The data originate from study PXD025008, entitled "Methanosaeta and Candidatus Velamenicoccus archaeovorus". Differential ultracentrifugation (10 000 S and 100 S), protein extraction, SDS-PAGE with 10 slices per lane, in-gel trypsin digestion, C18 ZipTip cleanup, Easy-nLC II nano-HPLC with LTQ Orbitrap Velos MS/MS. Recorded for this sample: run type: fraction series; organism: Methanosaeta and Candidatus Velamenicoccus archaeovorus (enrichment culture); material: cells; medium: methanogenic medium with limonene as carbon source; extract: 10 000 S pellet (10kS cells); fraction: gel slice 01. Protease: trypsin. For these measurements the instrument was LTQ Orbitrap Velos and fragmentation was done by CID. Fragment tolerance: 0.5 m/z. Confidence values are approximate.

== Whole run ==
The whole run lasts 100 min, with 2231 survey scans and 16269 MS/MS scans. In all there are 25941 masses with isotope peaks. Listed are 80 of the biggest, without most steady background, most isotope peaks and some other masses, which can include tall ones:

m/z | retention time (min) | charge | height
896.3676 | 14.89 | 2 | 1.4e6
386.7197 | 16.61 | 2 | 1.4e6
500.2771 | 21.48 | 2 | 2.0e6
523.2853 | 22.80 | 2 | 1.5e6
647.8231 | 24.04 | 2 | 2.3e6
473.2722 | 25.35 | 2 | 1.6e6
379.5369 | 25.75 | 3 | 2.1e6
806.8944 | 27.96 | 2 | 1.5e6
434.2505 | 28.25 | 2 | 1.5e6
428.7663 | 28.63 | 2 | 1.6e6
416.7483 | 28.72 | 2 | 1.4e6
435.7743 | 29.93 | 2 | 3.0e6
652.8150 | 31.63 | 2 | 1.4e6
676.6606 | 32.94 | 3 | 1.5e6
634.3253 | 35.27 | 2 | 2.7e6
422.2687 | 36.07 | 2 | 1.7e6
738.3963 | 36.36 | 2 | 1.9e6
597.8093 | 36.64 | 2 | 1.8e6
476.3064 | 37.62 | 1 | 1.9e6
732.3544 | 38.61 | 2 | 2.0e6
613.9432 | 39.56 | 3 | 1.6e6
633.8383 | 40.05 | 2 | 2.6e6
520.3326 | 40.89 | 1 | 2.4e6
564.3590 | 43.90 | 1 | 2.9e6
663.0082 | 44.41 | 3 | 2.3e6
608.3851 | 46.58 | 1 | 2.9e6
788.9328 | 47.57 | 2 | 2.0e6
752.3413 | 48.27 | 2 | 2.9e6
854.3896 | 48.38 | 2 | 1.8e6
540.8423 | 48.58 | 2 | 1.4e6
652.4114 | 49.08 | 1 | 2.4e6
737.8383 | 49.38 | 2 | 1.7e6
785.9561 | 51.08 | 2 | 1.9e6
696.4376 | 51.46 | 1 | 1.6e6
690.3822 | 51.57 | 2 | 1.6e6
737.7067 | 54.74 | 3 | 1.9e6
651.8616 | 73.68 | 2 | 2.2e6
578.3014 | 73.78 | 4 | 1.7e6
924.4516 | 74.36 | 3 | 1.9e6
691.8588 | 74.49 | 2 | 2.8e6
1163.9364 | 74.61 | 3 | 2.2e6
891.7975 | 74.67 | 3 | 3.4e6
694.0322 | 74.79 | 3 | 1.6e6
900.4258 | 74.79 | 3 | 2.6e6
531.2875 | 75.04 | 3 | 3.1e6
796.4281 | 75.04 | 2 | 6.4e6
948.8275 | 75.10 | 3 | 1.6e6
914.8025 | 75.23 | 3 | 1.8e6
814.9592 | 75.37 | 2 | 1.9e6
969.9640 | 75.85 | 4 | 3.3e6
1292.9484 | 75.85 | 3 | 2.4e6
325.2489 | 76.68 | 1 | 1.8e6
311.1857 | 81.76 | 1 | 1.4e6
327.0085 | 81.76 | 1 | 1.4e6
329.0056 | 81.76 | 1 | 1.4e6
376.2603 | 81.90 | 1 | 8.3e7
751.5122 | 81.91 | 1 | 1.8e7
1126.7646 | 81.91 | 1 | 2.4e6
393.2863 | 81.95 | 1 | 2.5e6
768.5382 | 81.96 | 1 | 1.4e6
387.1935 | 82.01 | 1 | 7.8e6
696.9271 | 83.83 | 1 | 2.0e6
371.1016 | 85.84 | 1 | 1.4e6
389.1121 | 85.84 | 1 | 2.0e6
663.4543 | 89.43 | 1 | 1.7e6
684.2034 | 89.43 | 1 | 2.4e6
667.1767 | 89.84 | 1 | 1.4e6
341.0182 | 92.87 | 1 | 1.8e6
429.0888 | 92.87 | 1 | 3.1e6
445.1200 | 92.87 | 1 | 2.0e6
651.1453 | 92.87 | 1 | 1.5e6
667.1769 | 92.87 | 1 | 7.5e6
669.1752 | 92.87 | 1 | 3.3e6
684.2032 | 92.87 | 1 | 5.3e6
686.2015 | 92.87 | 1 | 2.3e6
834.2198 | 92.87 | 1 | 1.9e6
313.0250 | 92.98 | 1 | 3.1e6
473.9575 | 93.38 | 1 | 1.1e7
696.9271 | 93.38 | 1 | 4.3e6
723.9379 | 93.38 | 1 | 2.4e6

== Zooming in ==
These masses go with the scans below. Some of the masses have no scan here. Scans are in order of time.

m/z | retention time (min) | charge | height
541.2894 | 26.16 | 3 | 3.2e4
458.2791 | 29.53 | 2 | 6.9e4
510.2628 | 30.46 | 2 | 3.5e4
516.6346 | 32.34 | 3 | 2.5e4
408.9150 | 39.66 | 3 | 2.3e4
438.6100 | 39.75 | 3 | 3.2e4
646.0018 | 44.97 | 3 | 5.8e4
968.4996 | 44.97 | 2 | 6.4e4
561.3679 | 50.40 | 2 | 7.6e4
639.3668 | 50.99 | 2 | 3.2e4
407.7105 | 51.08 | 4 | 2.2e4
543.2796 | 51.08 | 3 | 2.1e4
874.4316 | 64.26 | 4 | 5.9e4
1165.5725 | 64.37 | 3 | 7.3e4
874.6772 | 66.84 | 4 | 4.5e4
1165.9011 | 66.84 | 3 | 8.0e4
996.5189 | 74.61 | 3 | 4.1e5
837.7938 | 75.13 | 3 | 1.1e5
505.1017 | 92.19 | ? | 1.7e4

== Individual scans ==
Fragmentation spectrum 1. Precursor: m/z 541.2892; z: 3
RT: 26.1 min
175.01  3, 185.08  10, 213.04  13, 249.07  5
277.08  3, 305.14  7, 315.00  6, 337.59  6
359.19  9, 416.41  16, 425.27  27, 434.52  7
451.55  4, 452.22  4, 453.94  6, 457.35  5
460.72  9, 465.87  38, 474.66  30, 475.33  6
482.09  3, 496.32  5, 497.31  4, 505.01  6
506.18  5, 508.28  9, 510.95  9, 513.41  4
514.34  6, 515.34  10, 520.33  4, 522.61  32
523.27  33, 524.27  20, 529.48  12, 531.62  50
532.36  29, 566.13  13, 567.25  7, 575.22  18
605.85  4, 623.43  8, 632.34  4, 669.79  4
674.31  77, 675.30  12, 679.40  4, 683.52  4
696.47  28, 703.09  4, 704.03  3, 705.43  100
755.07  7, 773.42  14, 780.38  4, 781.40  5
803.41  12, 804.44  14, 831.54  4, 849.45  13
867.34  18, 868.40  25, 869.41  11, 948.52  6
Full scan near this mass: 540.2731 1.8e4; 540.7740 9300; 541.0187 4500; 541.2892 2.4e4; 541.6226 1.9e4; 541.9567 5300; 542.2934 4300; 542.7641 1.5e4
Ranking:
1. LVAVHNNTVVTDPDK | firm
Assigned peaks: 185.08 a2; 213.04 b2; 359.19 y3; 416.41 b8-H2O++; 425.27 b8++; 465.87 b9-H2O++; 474.66 b9++; 515.34 b10-H2O++; 520.33 b5; 575.22 y5; 632.34 b12++; 669.79 y12++; 674.31 y6; 675.30 y6 M+1; 696.47 y13-H2O++; 705.43 y13++; 755.07 y14++; 773.42 y7; 849.45 b8; 948.52 b9

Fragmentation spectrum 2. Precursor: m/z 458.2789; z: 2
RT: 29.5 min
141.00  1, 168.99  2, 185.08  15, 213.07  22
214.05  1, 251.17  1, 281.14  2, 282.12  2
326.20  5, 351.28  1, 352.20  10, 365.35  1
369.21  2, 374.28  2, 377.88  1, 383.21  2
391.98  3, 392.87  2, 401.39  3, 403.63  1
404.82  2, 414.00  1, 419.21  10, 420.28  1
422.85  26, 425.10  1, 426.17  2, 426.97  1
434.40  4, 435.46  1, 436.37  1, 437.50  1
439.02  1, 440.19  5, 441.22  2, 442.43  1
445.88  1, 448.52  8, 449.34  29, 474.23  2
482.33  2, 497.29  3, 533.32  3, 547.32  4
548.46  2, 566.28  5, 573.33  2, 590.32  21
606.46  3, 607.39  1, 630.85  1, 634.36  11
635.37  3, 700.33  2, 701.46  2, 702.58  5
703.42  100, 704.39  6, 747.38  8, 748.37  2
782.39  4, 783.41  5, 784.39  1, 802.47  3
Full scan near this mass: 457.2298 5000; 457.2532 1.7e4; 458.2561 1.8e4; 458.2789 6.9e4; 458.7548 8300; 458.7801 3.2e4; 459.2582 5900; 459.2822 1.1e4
Ranking:
1. IVIGVESAK | firm
Assigned peaks: 185.08 a2; 213.07 b2; 326.20 b3; 352.20 y7++; 383.21 b4; 449.34 precursor-H2O++; 533.32 y5; 590.32 y6; 703.42 y7; 704.39 y7 M+1; 802.47 y8

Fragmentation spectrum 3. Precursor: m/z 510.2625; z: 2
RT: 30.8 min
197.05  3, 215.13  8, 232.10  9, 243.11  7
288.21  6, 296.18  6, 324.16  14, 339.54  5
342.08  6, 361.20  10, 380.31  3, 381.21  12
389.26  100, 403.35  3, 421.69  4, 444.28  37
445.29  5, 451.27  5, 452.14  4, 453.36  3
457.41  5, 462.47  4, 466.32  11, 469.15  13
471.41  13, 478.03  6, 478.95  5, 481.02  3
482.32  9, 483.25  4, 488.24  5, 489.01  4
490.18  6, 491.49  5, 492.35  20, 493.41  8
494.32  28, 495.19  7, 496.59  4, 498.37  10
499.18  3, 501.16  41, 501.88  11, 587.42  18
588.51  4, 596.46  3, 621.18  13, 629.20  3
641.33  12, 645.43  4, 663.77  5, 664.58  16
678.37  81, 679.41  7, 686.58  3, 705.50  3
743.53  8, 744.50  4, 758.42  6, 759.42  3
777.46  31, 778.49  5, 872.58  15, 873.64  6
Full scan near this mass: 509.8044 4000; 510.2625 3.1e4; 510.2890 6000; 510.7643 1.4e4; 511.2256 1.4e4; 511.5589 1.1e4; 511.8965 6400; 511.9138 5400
Ranking:
1. EIVGLM[Oxidation]EGR | firm
Assigned peaks: 232.10 y2; 243.11 b2; 324.16 b3-H2O; 342.08 b3; 361.20 y3; 381.21 b4-H2O; 389.26 y7++; 490.18 y4-H2O; 494.32 b5-H2O; 495.19 b5-H2O M+1; 501.16 precursor-H2O++; 621.18 y5; 641.33 b6-H2O; 678.37 y6; 679.41 y6 M+1; 777.46 y7; 778.49 y7 M+1; 872.58 y8-H2O; 873.64 y8-H2O M+1

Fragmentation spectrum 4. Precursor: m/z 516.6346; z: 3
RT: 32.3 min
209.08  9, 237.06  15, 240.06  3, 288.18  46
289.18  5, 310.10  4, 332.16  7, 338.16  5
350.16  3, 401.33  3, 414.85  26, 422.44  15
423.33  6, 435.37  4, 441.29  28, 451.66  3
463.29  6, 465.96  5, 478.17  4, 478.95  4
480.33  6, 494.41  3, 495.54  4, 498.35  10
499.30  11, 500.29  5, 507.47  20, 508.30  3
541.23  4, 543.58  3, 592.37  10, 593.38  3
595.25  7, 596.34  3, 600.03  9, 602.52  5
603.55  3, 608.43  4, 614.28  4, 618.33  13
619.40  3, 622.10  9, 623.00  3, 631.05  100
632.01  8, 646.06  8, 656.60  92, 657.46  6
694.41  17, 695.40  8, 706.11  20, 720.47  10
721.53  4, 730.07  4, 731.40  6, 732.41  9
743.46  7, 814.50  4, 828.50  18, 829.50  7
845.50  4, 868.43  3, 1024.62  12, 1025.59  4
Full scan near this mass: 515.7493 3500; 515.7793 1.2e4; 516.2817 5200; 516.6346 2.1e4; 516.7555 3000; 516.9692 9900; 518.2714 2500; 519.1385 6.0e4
Ranking:
1. HVLIEKPITNDLR | firm
Assigned peaks: 209.08 a2; 237.06 b2; 288.18 y2; 350.16 b3; 414.85 y7++; 463.29 b4; 465.96 b8++; 478.95 y8++; 499.30 y4-H2O; 507.47 b9-H2O++; 592.37 b5; 593.38 b5 M+1; 600.03 y10++; 618.33 y5; 619.40 y5 M+1; 622.10 b11-H2O++; 631.05 b11++; 656.60 y11++; 706.11 y12++; 720.47 b6; 721.53 b6 M+1; 731.40 y6; 828.50 y7; 829.50 y7 M+1

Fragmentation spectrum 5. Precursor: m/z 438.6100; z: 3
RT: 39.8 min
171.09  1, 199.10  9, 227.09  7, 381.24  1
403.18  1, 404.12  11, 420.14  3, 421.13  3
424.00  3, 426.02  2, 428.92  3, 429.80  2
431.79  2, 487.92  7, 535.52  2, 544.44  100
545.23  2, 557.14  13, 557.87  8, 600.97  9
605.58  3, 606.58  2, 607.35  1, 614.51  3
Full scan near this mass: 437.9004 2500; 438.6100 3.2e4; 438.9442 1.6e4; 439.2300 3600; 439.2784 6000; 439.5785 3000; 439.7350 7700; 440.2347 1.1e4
Ranking:
1. IIITTIQKLDR | fair
Assigned peaks: 199.10 a2; 227.09 b2; 487.92 y8++; 544.44 y9++; 600.97 y10++

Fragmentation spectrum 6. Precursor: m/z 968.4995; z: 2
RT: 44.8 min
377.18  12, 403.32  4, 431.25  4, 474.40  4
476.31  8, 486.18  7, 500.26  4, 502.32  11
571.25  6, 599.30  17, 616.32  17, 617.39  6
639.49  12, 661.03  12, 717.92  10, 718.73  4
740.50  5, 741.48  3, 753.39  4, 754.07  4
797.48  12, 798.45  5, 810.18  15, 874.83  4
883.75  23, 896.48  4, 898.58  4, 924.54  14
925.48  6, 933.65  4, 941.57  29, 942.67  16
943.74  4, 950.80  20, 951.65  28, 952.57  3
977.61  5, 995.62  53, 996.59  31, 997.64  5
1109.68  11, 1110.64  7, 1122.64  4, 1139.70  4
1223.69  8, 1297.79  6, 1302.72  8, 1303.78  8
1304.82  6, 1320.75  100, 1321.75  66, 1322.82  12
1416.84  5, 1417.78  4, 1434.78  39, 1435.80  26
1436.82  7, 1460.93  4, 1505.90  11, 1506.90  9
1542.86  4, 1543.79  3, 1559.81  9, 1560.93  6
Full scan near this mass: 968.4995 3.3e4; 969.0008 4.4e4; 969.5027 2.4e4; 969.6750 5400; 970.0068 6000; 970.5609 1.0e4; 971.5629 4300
Ranking:
1. AVFIANPNNPTGTYVTTR | firm
Assigned peaks: 377.18 y3; 403.32 a4; 431.25 b4; 474.40 a5; 476.31 y4; 502.32 b5; 599.30 b6-NH3; 616.32 b6; 617.39 b6 M+1; 639.49 y5; 661.03 y12++; 717.92 y13++; 740.50 y6; 753.39 y14++; 797.48 y7; 798.45 y7 M+1; 810.18 y15++; 883.75 y16++; 898.58 y8; 924.54 b9-NH3; 925.48 b9-NH3 M+1; 941.57 b9; 942.67 b9 M+1; 977.61 y9-H2O; 995.62 y9; 996.59 y9 M+1; 1109.68 y10; 1110.64 y10 M+1; 1122.64 b11-NH3; 1139.70 b11; 1223.69 y11; 1297.79 b13; 1302.72 y12-H2O; 1320.75 y12; 1321.75 y12 M+1; 1416.84 y13-H2O; 1434.78 y13; 1435.80 y13 M+1; 1460.93 b14; 1505.90 y14; 1506.90 y14 M+1; 1542.86 b15-NH3; 1543.79 b15-NH3 M+1; 1559.81 b15; 1560.93 b15 M+1

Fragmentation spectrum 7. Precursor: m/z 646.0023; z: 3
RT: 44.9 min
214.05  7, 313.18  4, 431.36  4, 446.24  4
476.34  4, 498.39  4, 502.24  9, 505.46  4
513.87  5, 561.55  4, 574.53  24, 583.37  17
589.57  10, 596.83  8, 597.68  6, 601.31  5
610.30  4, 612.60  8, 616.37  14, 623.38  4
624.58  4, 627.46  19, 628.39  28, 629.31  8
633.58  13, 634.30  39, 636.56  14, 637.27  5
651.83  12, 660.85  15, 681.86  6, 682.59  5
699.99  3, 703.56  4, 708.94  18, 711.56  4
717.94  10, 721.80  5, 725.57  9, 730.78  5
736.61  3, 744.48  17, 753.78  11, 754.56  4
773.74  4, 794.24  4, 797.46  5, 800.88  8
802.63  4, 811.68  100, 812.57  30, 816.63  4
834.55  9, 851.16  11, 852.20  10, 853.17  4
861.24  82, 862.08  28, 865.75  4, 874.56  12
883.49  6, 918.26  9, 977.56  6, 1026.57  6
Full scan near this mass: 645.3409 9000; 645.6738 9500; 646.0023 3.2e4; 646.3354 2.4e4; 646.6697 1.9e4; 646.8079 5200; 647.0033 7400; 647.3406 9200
The same neutral mass as scan 6, at another charge and at about the same time. The peaks in common include that scan's b5, b6, y4, y7, y12++, y13++, y14++ and y16++.
Ranking:
1. AVFIANPNNPTGTYVTTR | good
Assigned peaks: 431.36 b4; 476.34 y4; 498.39 y9++; 502.24 b5; 612.60 y11++; 616.37 b6; 651.83 y12-H2O++; 660.85 y12++; 708.94 y13-H2O++; 717.94 y13++; 744.48 y14-H2O++; 753.78 y14++; 797.46 y7; 800.88 y15-H2O++; 874.56 y16-H2O++; 883.49 y16++

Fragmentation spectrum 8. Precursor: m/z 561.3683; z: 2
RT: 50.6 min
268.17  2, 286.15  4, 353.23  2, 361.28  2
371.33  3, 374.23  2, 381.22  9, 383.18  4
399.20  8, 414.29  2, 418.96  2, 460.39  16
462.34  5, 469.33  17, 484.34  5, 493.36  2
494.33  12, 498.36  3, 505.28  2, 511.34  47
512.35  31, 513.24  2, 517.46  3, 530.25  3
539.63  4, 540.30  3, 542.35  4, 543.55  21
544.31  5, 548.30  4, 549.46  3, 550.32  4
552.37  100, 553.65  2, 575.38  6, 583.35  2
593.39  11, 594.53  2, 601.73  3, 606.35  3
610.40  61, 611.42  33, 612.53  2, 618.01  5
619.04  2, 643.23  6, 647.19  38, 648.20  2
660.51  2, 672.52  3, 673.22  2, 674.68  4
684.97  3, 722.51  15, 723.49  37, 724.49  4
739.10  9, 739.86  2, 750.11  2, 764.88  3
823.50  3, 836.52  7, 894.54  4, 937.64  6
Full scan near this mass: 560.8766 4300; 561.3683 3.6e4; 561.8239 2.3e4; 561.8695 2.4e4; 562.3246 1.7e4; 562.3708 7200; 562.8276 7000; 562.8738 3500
Ranking:
1. LATLIVPPGIK | firm
Assigned peaks: 268.17 b3-H2O; 286.15 b3; 371.33 a4; 381.22 b4-H2O; 399.20 b4; 414.29 y4; 460.39 y9-H2O++; 469.33 y9++; 484.34 a5; 493.36 y5-H2O; 494.33 b5-H2O or y5-NH3; 511.34 y5; 552.37 precursor-H2O++; 593.39 b6-H2O or y6-NH3; 610.40 y6; 723.49 y7; 724.49 y7 M+1; 836.52 y8; 937.64 y9

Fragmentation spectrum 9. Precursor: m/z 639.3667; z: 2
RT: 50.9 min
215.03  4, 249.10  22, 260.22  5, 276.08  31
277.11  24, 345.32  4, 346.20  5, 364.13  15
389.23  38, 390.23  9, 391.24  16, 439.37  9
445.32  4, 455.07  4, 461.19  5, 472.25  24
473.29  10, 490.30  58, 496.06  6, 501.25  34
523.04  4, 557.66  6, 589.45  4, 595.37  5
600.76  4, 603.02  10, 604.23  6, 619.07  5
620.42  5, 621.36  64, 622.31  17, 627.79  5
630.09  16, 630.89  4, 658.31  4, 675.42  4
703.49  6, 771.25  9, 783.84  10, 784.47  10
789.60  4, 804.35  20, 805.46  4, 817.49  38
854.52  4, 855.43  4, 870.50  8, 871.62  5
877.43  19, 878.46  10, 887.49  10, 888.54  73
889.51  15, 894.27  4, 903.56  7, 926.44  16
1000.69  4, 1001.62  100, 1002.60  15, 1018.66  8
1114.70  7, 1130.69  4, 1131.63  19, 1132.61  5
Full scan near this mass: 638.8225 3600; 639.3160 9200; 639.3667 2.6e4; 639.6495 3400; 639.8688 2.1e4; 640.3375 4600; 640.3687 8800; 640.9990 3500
Ranking:
1. YLIANNVVMIK | firm
Assigned peaks: 249.10 a2; 260.22 y2; 390.23 b3; 391.24 y3; 461.19 b4; 472.25 y4-H2O; 490.30 y4; 501.25 y9++; 589.45 y5; 703.49 y6; 817.49 y7; 887.49 b8; 888.54 y8; 889.51 y8 M+1; 1001.62 y9; 1002.60 y9 M+1; 1018.66 b9; 1131.63 b10; 1132.61 b10 M+1

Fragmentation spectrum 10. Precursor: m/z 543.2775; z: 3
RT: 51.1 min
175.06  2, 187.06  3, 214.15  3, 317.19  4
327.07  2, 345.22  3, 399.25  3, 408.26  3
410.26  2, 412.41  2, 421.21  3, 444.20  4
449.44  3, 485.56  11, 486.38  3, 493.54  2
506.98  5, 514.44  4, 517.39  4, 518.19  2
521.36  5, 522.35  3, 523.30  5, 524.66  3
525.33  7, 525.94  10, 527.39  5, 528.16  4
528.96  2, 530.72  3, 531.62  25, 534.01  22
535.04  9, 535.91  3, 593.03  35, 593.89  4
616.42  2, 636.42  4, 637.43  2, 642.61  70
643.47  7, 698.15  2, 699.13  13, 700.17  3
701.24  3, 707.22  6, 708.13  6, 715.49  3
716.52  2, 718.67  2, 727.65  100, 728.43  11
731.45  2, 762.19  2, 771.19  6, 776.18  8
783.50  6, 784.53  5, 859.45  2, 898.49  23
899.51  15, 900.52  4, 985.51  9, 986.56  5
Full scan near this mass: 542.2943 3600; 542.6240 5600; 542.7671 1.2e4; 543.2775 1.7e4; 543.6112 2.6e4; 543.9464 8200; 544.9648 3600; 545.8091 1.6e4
Ranking:
1. SSGLVDVFSHSLSHR | firm
Assigned peaks: 345.22 b4; 399.25 y3; 444.20 b5; 593.03 y10++; 642.61 y11++; 699.13 y12++; 727.65 y13++ or b14++

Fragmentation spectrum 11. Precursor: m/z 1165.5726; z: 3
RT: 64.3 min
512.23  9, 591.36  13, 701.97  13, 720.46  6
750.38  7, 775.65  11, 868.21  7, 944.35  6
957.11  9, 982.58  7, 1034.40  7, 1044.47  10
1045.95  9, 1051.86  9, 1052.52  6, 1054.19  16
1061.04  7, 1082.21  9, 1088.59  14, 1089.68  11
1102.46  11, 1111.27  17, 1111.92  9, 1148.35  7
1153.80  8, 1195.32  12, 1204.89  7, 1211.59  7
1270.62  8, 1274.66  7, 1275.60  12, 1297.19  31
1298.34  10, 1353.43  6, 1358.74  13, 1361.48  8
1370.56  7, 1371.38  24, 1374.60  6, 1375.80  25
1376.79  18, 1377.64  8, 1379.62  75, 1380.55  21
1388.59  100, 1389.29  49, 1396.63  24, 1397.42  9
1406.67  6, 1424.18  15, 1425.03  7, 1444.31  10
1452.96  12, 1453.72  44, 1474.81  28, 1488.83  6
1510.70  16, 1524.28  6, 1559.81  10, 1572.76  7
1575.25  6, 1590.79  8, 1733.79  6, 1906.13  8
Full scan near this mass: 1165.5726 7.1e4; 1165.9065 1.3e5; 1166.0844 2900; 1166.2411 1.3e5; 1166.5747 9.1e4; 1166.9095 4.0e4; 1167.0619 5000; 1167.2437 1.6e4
Ranking:
1. SFITVTAPNGGETINSGSTATITWNAQAIDGNTGK | good
Assigned peaks: 591.36 y6; 720.46 b7; 775.65 y8; 1051.86 b22-H2O++; 1054.19 y21++; 1088.59 y11; 1089.68 y11 M+1; 1111.27 b23++; 1195.32 b24-H2O++; 1274.66 y12; 1275.60 b13; 1358.74 y13-NH3; 1375.80 y13; 1376.79 y13 M+1; 1379.62 y28-H2O++ or y28-NH3++; 1388.59 y28++ or b14; 1396.63 b28++; 1424.18 y29++; 1452.96 b29++; 1488.83 y14; 1510.70 b30++; 1733.79 b18

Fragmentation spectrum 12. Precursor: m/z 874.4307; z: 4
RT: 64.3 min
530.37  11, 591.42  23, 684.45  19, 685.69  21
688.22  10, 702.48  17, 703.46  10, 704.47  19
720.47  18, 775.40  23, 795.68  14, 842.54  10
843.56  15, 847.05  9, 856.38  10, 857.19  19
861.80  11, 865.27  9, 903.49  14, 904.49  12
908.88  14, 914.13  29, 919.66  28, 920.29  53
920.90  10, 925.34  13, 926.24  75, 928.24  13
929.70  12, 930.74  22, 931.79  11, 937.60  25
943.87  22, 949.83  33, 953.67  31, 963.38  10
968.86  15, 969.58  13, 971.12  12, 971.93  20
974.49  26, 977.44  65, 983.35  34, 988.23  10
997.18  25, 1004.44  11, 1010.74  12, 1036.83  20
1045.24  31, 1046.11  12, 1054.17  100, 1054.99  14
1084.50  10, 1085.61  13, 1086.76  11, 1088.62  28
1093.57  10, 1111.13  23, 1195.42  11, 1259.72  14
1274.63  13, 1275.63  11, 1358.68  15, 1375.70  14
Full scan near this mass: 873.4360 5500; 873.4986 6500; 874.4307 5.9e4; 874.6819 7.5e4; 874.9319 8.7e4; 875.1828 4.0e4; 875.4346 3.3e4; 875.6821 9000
The same neutral mass as scan 11, at another charge and at about the same time. Shared peaks include that scan's b7, y6, y8, y11, y12, y13 and y21++.
Ranking:
1. SFITVTAPNGGETINSGSTATITWNAQAIDGNTGK | firm
Assigned peaks: 530.37 b5-H2O; 591.42 y6; 702.48 b7-H2O; 703.46 b7-H2O M+1; 704.47 y7; 720.47 b7; 775.40 y8; 795.68 y15++ or b16++; 903.49 y9; 925.34 y18++; 953.67 y19++ or b20++; 974.49 y10; 997.18 y20++; 1045.24 y21-H2O++ or b11; 1054.17 y21++; 1088.62 y11; 1274.63 y12; 1358.68 y13-NH3; 1375.70 y13

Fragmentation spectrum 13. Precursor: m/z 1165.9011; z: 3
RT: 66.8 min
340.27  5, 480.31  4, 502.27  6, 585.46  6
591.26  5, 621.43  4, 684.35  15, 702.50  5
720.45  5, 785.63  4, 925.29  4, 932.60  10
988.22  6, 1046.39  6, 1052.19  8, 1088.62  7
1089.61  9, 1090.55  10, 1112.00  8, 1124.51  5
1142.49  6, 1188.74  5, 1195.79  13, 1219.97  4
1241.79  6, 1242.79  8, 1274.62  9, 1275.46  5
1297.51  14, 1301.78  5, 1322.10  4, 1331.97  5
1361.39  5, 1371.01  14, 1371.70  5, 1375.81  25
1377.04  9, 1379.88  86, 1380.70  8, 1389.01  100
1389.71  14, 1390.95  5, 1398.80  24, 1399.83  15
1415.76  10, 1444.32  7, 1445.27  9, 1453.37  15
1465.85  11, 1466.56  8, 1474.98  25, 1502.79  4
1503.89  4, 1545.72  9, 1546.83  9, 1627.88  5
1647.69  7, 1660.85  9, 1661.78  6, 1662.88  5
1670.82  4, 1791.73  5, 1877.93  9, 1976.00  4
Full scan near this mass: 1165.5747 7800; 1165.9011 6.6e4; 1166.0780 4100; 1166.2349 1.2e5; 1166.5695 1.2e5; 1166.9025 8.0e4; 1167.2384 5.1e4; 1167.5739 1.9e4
Compared with scan 11, the neutral mass is about 0.99 Da heavier. Shared peaks include scan 11's b7, b29++, y6, y11, y12 and y13.
Ranking:
1. SFITVTAPN[Deamidated]GGETINSGSTATITWNAQAIDGNTGK | good
Assigned peaks: 591.26 y6; 621.43 a6; 702.50 b7-H2O; 720.45 b7; 932.60 b9; 1046.39 b11; 1052.19 b22-H2O++; 1088.62 y11; 1195.79 b24-H2O++; 1274.62 y12; 1275.46 y12 M+1; 1297.51 b26++; 1361.39 b27++; 1371.70 b14-H2O; 1375.81 y13; 1379.88 y28-H2O++; 1389.01 y28++; 1389.71 b14; 1444.32 b29-H2O++; 1453.37 b29++; 1465.85 y30-H2O++; 1474.98 y30++; 1503.89 b15; 1647.69 b17; 1660.85 y16; 1661.78 y16 M+1; 1976.00 y20-NH3

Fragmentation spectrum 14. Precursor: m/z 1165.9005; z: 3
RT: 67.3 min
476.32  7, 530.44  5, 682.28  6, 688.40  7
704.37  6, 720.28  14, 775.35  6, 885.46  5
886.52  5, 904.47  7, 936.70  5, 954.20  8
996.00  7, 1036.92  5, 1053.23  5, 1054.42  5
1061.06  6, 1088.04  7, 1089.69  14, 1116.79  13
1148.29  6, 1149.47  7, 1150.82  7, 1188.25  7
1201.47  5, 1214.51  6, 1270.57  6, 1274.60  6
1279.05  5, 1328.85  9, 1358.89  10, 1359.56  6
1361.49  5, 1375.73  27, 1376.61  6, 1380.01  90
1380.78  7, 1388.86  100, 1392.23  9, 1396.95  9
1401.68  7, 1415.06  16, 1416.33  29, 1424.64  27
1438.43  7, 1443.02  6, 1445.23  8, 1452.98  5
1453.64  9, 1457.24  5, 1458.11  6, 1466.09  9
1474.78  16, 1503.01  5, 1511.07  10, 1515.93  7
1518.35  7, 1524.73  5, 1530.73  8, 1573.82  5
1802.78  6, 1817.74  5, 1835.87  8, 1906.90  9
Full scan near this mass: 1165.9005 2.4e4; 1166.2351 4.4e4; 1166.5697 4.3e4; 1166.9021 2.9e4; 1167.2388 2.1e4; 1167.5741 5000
The same precursor as scan 13. The peaks in common include scan 13's b7, b29++, y12, y13, y28++ and y30++.
Ranking:
1. SFITVTAPN[Deamidated]GGETINSGSTATITWNAQAIDGNTGK | fair
Assigned peaks: 476.32 y5; 530.44 b5-H2O; 688.40 y13++; 704.37 y7; 720.28 b7; 775.35 y8; 885.46 y9-H2O; 886.52 y9-NH3; 904.47 a9; 1061.06 b22++; 1274.60 y12; 1375.73 y13; 1376.61 y13 M+1; 1380.01 y28-H2O++ or y28-NH3++; 1388.86 y28++; 1396.95 b28++; 1415.06 y29-H2O++; 1424.64 y29++; 1453.64 b29++; 1466.09 y30-H2O++ or y30-NH3++; 1474.78 y30++; 1511.07 b30++; 1573.82 b16-NH3; 1835.87 b19; 1906.90 b20

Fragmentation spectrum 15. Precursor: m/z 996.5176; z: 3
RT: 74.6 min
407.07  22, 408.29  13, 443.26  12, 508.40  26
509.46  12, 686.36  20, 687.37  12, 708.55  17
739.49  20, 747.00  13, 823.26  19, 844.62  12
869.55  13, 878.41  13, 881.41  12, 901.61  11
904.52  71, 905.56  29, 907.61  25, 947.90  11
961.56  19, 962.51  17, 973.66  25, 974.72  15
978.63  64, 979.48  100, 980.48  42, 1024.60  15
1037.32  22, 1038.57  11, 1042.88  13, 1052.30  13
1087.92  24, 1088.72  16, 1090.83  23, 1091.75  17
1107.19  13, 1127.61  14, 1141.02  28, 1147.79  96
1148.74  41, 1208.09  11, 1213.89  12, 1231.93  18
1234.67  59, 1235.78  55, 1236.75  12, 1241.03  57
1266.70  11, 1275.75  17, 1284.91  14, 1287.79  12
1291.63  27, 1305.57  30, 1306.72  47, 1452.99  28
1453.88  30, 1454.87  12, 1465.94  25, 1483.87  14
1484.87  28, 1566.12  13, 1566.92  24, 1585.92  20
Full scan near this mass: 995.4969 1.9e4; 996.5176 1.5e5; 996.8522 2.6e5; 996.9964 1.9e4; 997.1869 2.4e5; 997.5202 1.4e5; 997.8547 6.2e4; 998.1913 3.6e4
Ranking:
1. VNTSYEFGVPQSILFASGVSPVTVTPYK | good
Assigned peaks: 508.40 y4; 509.46 y4 M+1; 708.55 y6; 881.41 b8-NH3; 904.52 y8; 905.56 y8 M+1; 947.90 y18++; 973.66 y9-H2O; 974.72 y9-H2O M+1; 979.48 b9-H2O; 980.48 b9-H2O M+1; 1042.88 b20++; 1090.83 y10; 1091.75 y10 M+1; 1141.02 b22++; 1147.79 y11 or y22++; 1231.93 b24-H2O++; 1234.67 y12; 1235.78 y12 M+1; 1241.03 b24++; 1284.91 y24-H2O++; 1287.79 y13-H2O; 1291.63 b12-H2O or b25++; 1305.57 y13; 1452.99 y14; 1453.88 y14 M+1; 1566.12 y15

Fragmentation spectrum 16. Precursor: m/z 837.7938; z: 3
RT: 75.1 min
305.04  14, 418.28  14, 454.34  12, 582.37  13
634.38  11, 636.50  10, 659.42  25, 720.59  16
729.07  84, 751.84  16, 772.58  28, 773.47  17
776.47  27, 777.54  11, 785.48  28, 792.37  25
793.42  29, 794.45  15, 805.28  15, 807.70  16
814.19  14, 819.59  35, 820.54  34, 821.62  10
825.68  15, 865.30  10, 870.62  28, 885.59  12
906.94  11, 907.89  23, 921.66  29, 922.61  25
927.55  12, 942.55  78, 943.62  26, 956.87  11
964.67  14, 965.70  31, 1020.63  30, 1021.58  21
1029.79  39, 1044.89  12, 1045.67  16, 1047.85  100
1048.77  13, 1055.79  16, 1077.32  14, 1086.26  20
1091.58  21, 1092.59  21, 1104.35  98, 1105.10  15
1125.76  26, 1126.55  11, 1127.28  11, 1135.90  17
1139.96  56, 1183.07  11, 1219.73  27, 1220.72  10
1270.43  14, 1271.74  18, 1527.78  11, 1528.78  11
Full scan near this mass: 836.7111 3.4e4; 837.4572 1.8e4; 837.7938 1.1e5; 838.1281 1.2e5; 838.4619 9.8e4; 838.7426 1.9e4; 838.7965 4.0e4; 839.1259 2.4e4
Ranking:
1. AAVVIQSTQDEENALGILQLIASK | firm
Assigned peaks: 305.04 y3; 418.28 y4; 454.34 b5; 582.37 b6; 636.50 b12++; 659.42 y6; 729.07 b14++; 772.58 y7; 773.47 y7 M+1; 776.47 b15-H2O++; 785.48 b15++; 807.70 y15++; 814.19 b16++; 870.62 b17++; 885.59 y8; 942.55 y9; 943.62 y9 M+1; 965.70 y18++; 1020.63 y19-H2O++; 1029.79 y19++; 1047.85 b20++; 1055.79 y10; 1086.26 y20++; 1104.35 b21++; 1135.90 y21++; 1139.96 b22++; 1183.07 b23++; 1271.74 b12

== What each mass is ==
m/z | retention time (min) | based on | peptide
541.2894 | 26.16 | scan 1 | LVAVHNNTVVTDPDK
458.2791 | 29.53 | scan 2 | IVIGVESAK
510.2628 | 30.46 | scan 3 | EIVGLM[Oxidation]EGR
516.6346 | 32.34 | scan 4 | HVLIEKPITNDLR
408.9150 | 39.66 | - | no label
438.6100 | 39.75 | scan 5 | IIITTIQKLDR (uncertain)
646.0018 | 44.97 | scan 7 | AVFIANPNNPTGTYVTTR
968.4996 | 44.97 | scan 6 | AVFIANPNNPTGTYVTTR
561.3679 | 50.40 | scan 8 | LATLIVPPGIK
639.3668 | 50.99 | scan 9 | YLIANNVVMIK
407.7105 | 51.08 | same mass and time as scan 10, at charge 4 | SSGLVDVFSHSLSHR
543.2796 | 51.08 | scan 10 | SSGLVDVFSHSLSHR
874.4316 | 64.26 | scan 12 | SFITVTAPNGGETINSGSTATITWNAQAIDGNTGK
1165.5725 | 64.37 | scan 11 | SFITVTAPNGGETINSGSTATITWNAQAIDGNTGK
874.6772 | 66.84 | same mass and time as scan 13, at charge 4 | SFITVTAPN[Deamidated]GGETINSGSTATITWNAQAIDGNTGK
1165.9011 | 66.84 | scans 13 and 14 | SFITVTAPN[Deamidated]GGETINSGSTATITWNAQAIDGNTGK
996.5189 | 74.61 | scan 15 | VNTSYEFGVPQSILFASGVSPVTVTPYK
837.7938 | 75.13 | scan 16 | AAVVIQSTQDEENALGILQLIASK
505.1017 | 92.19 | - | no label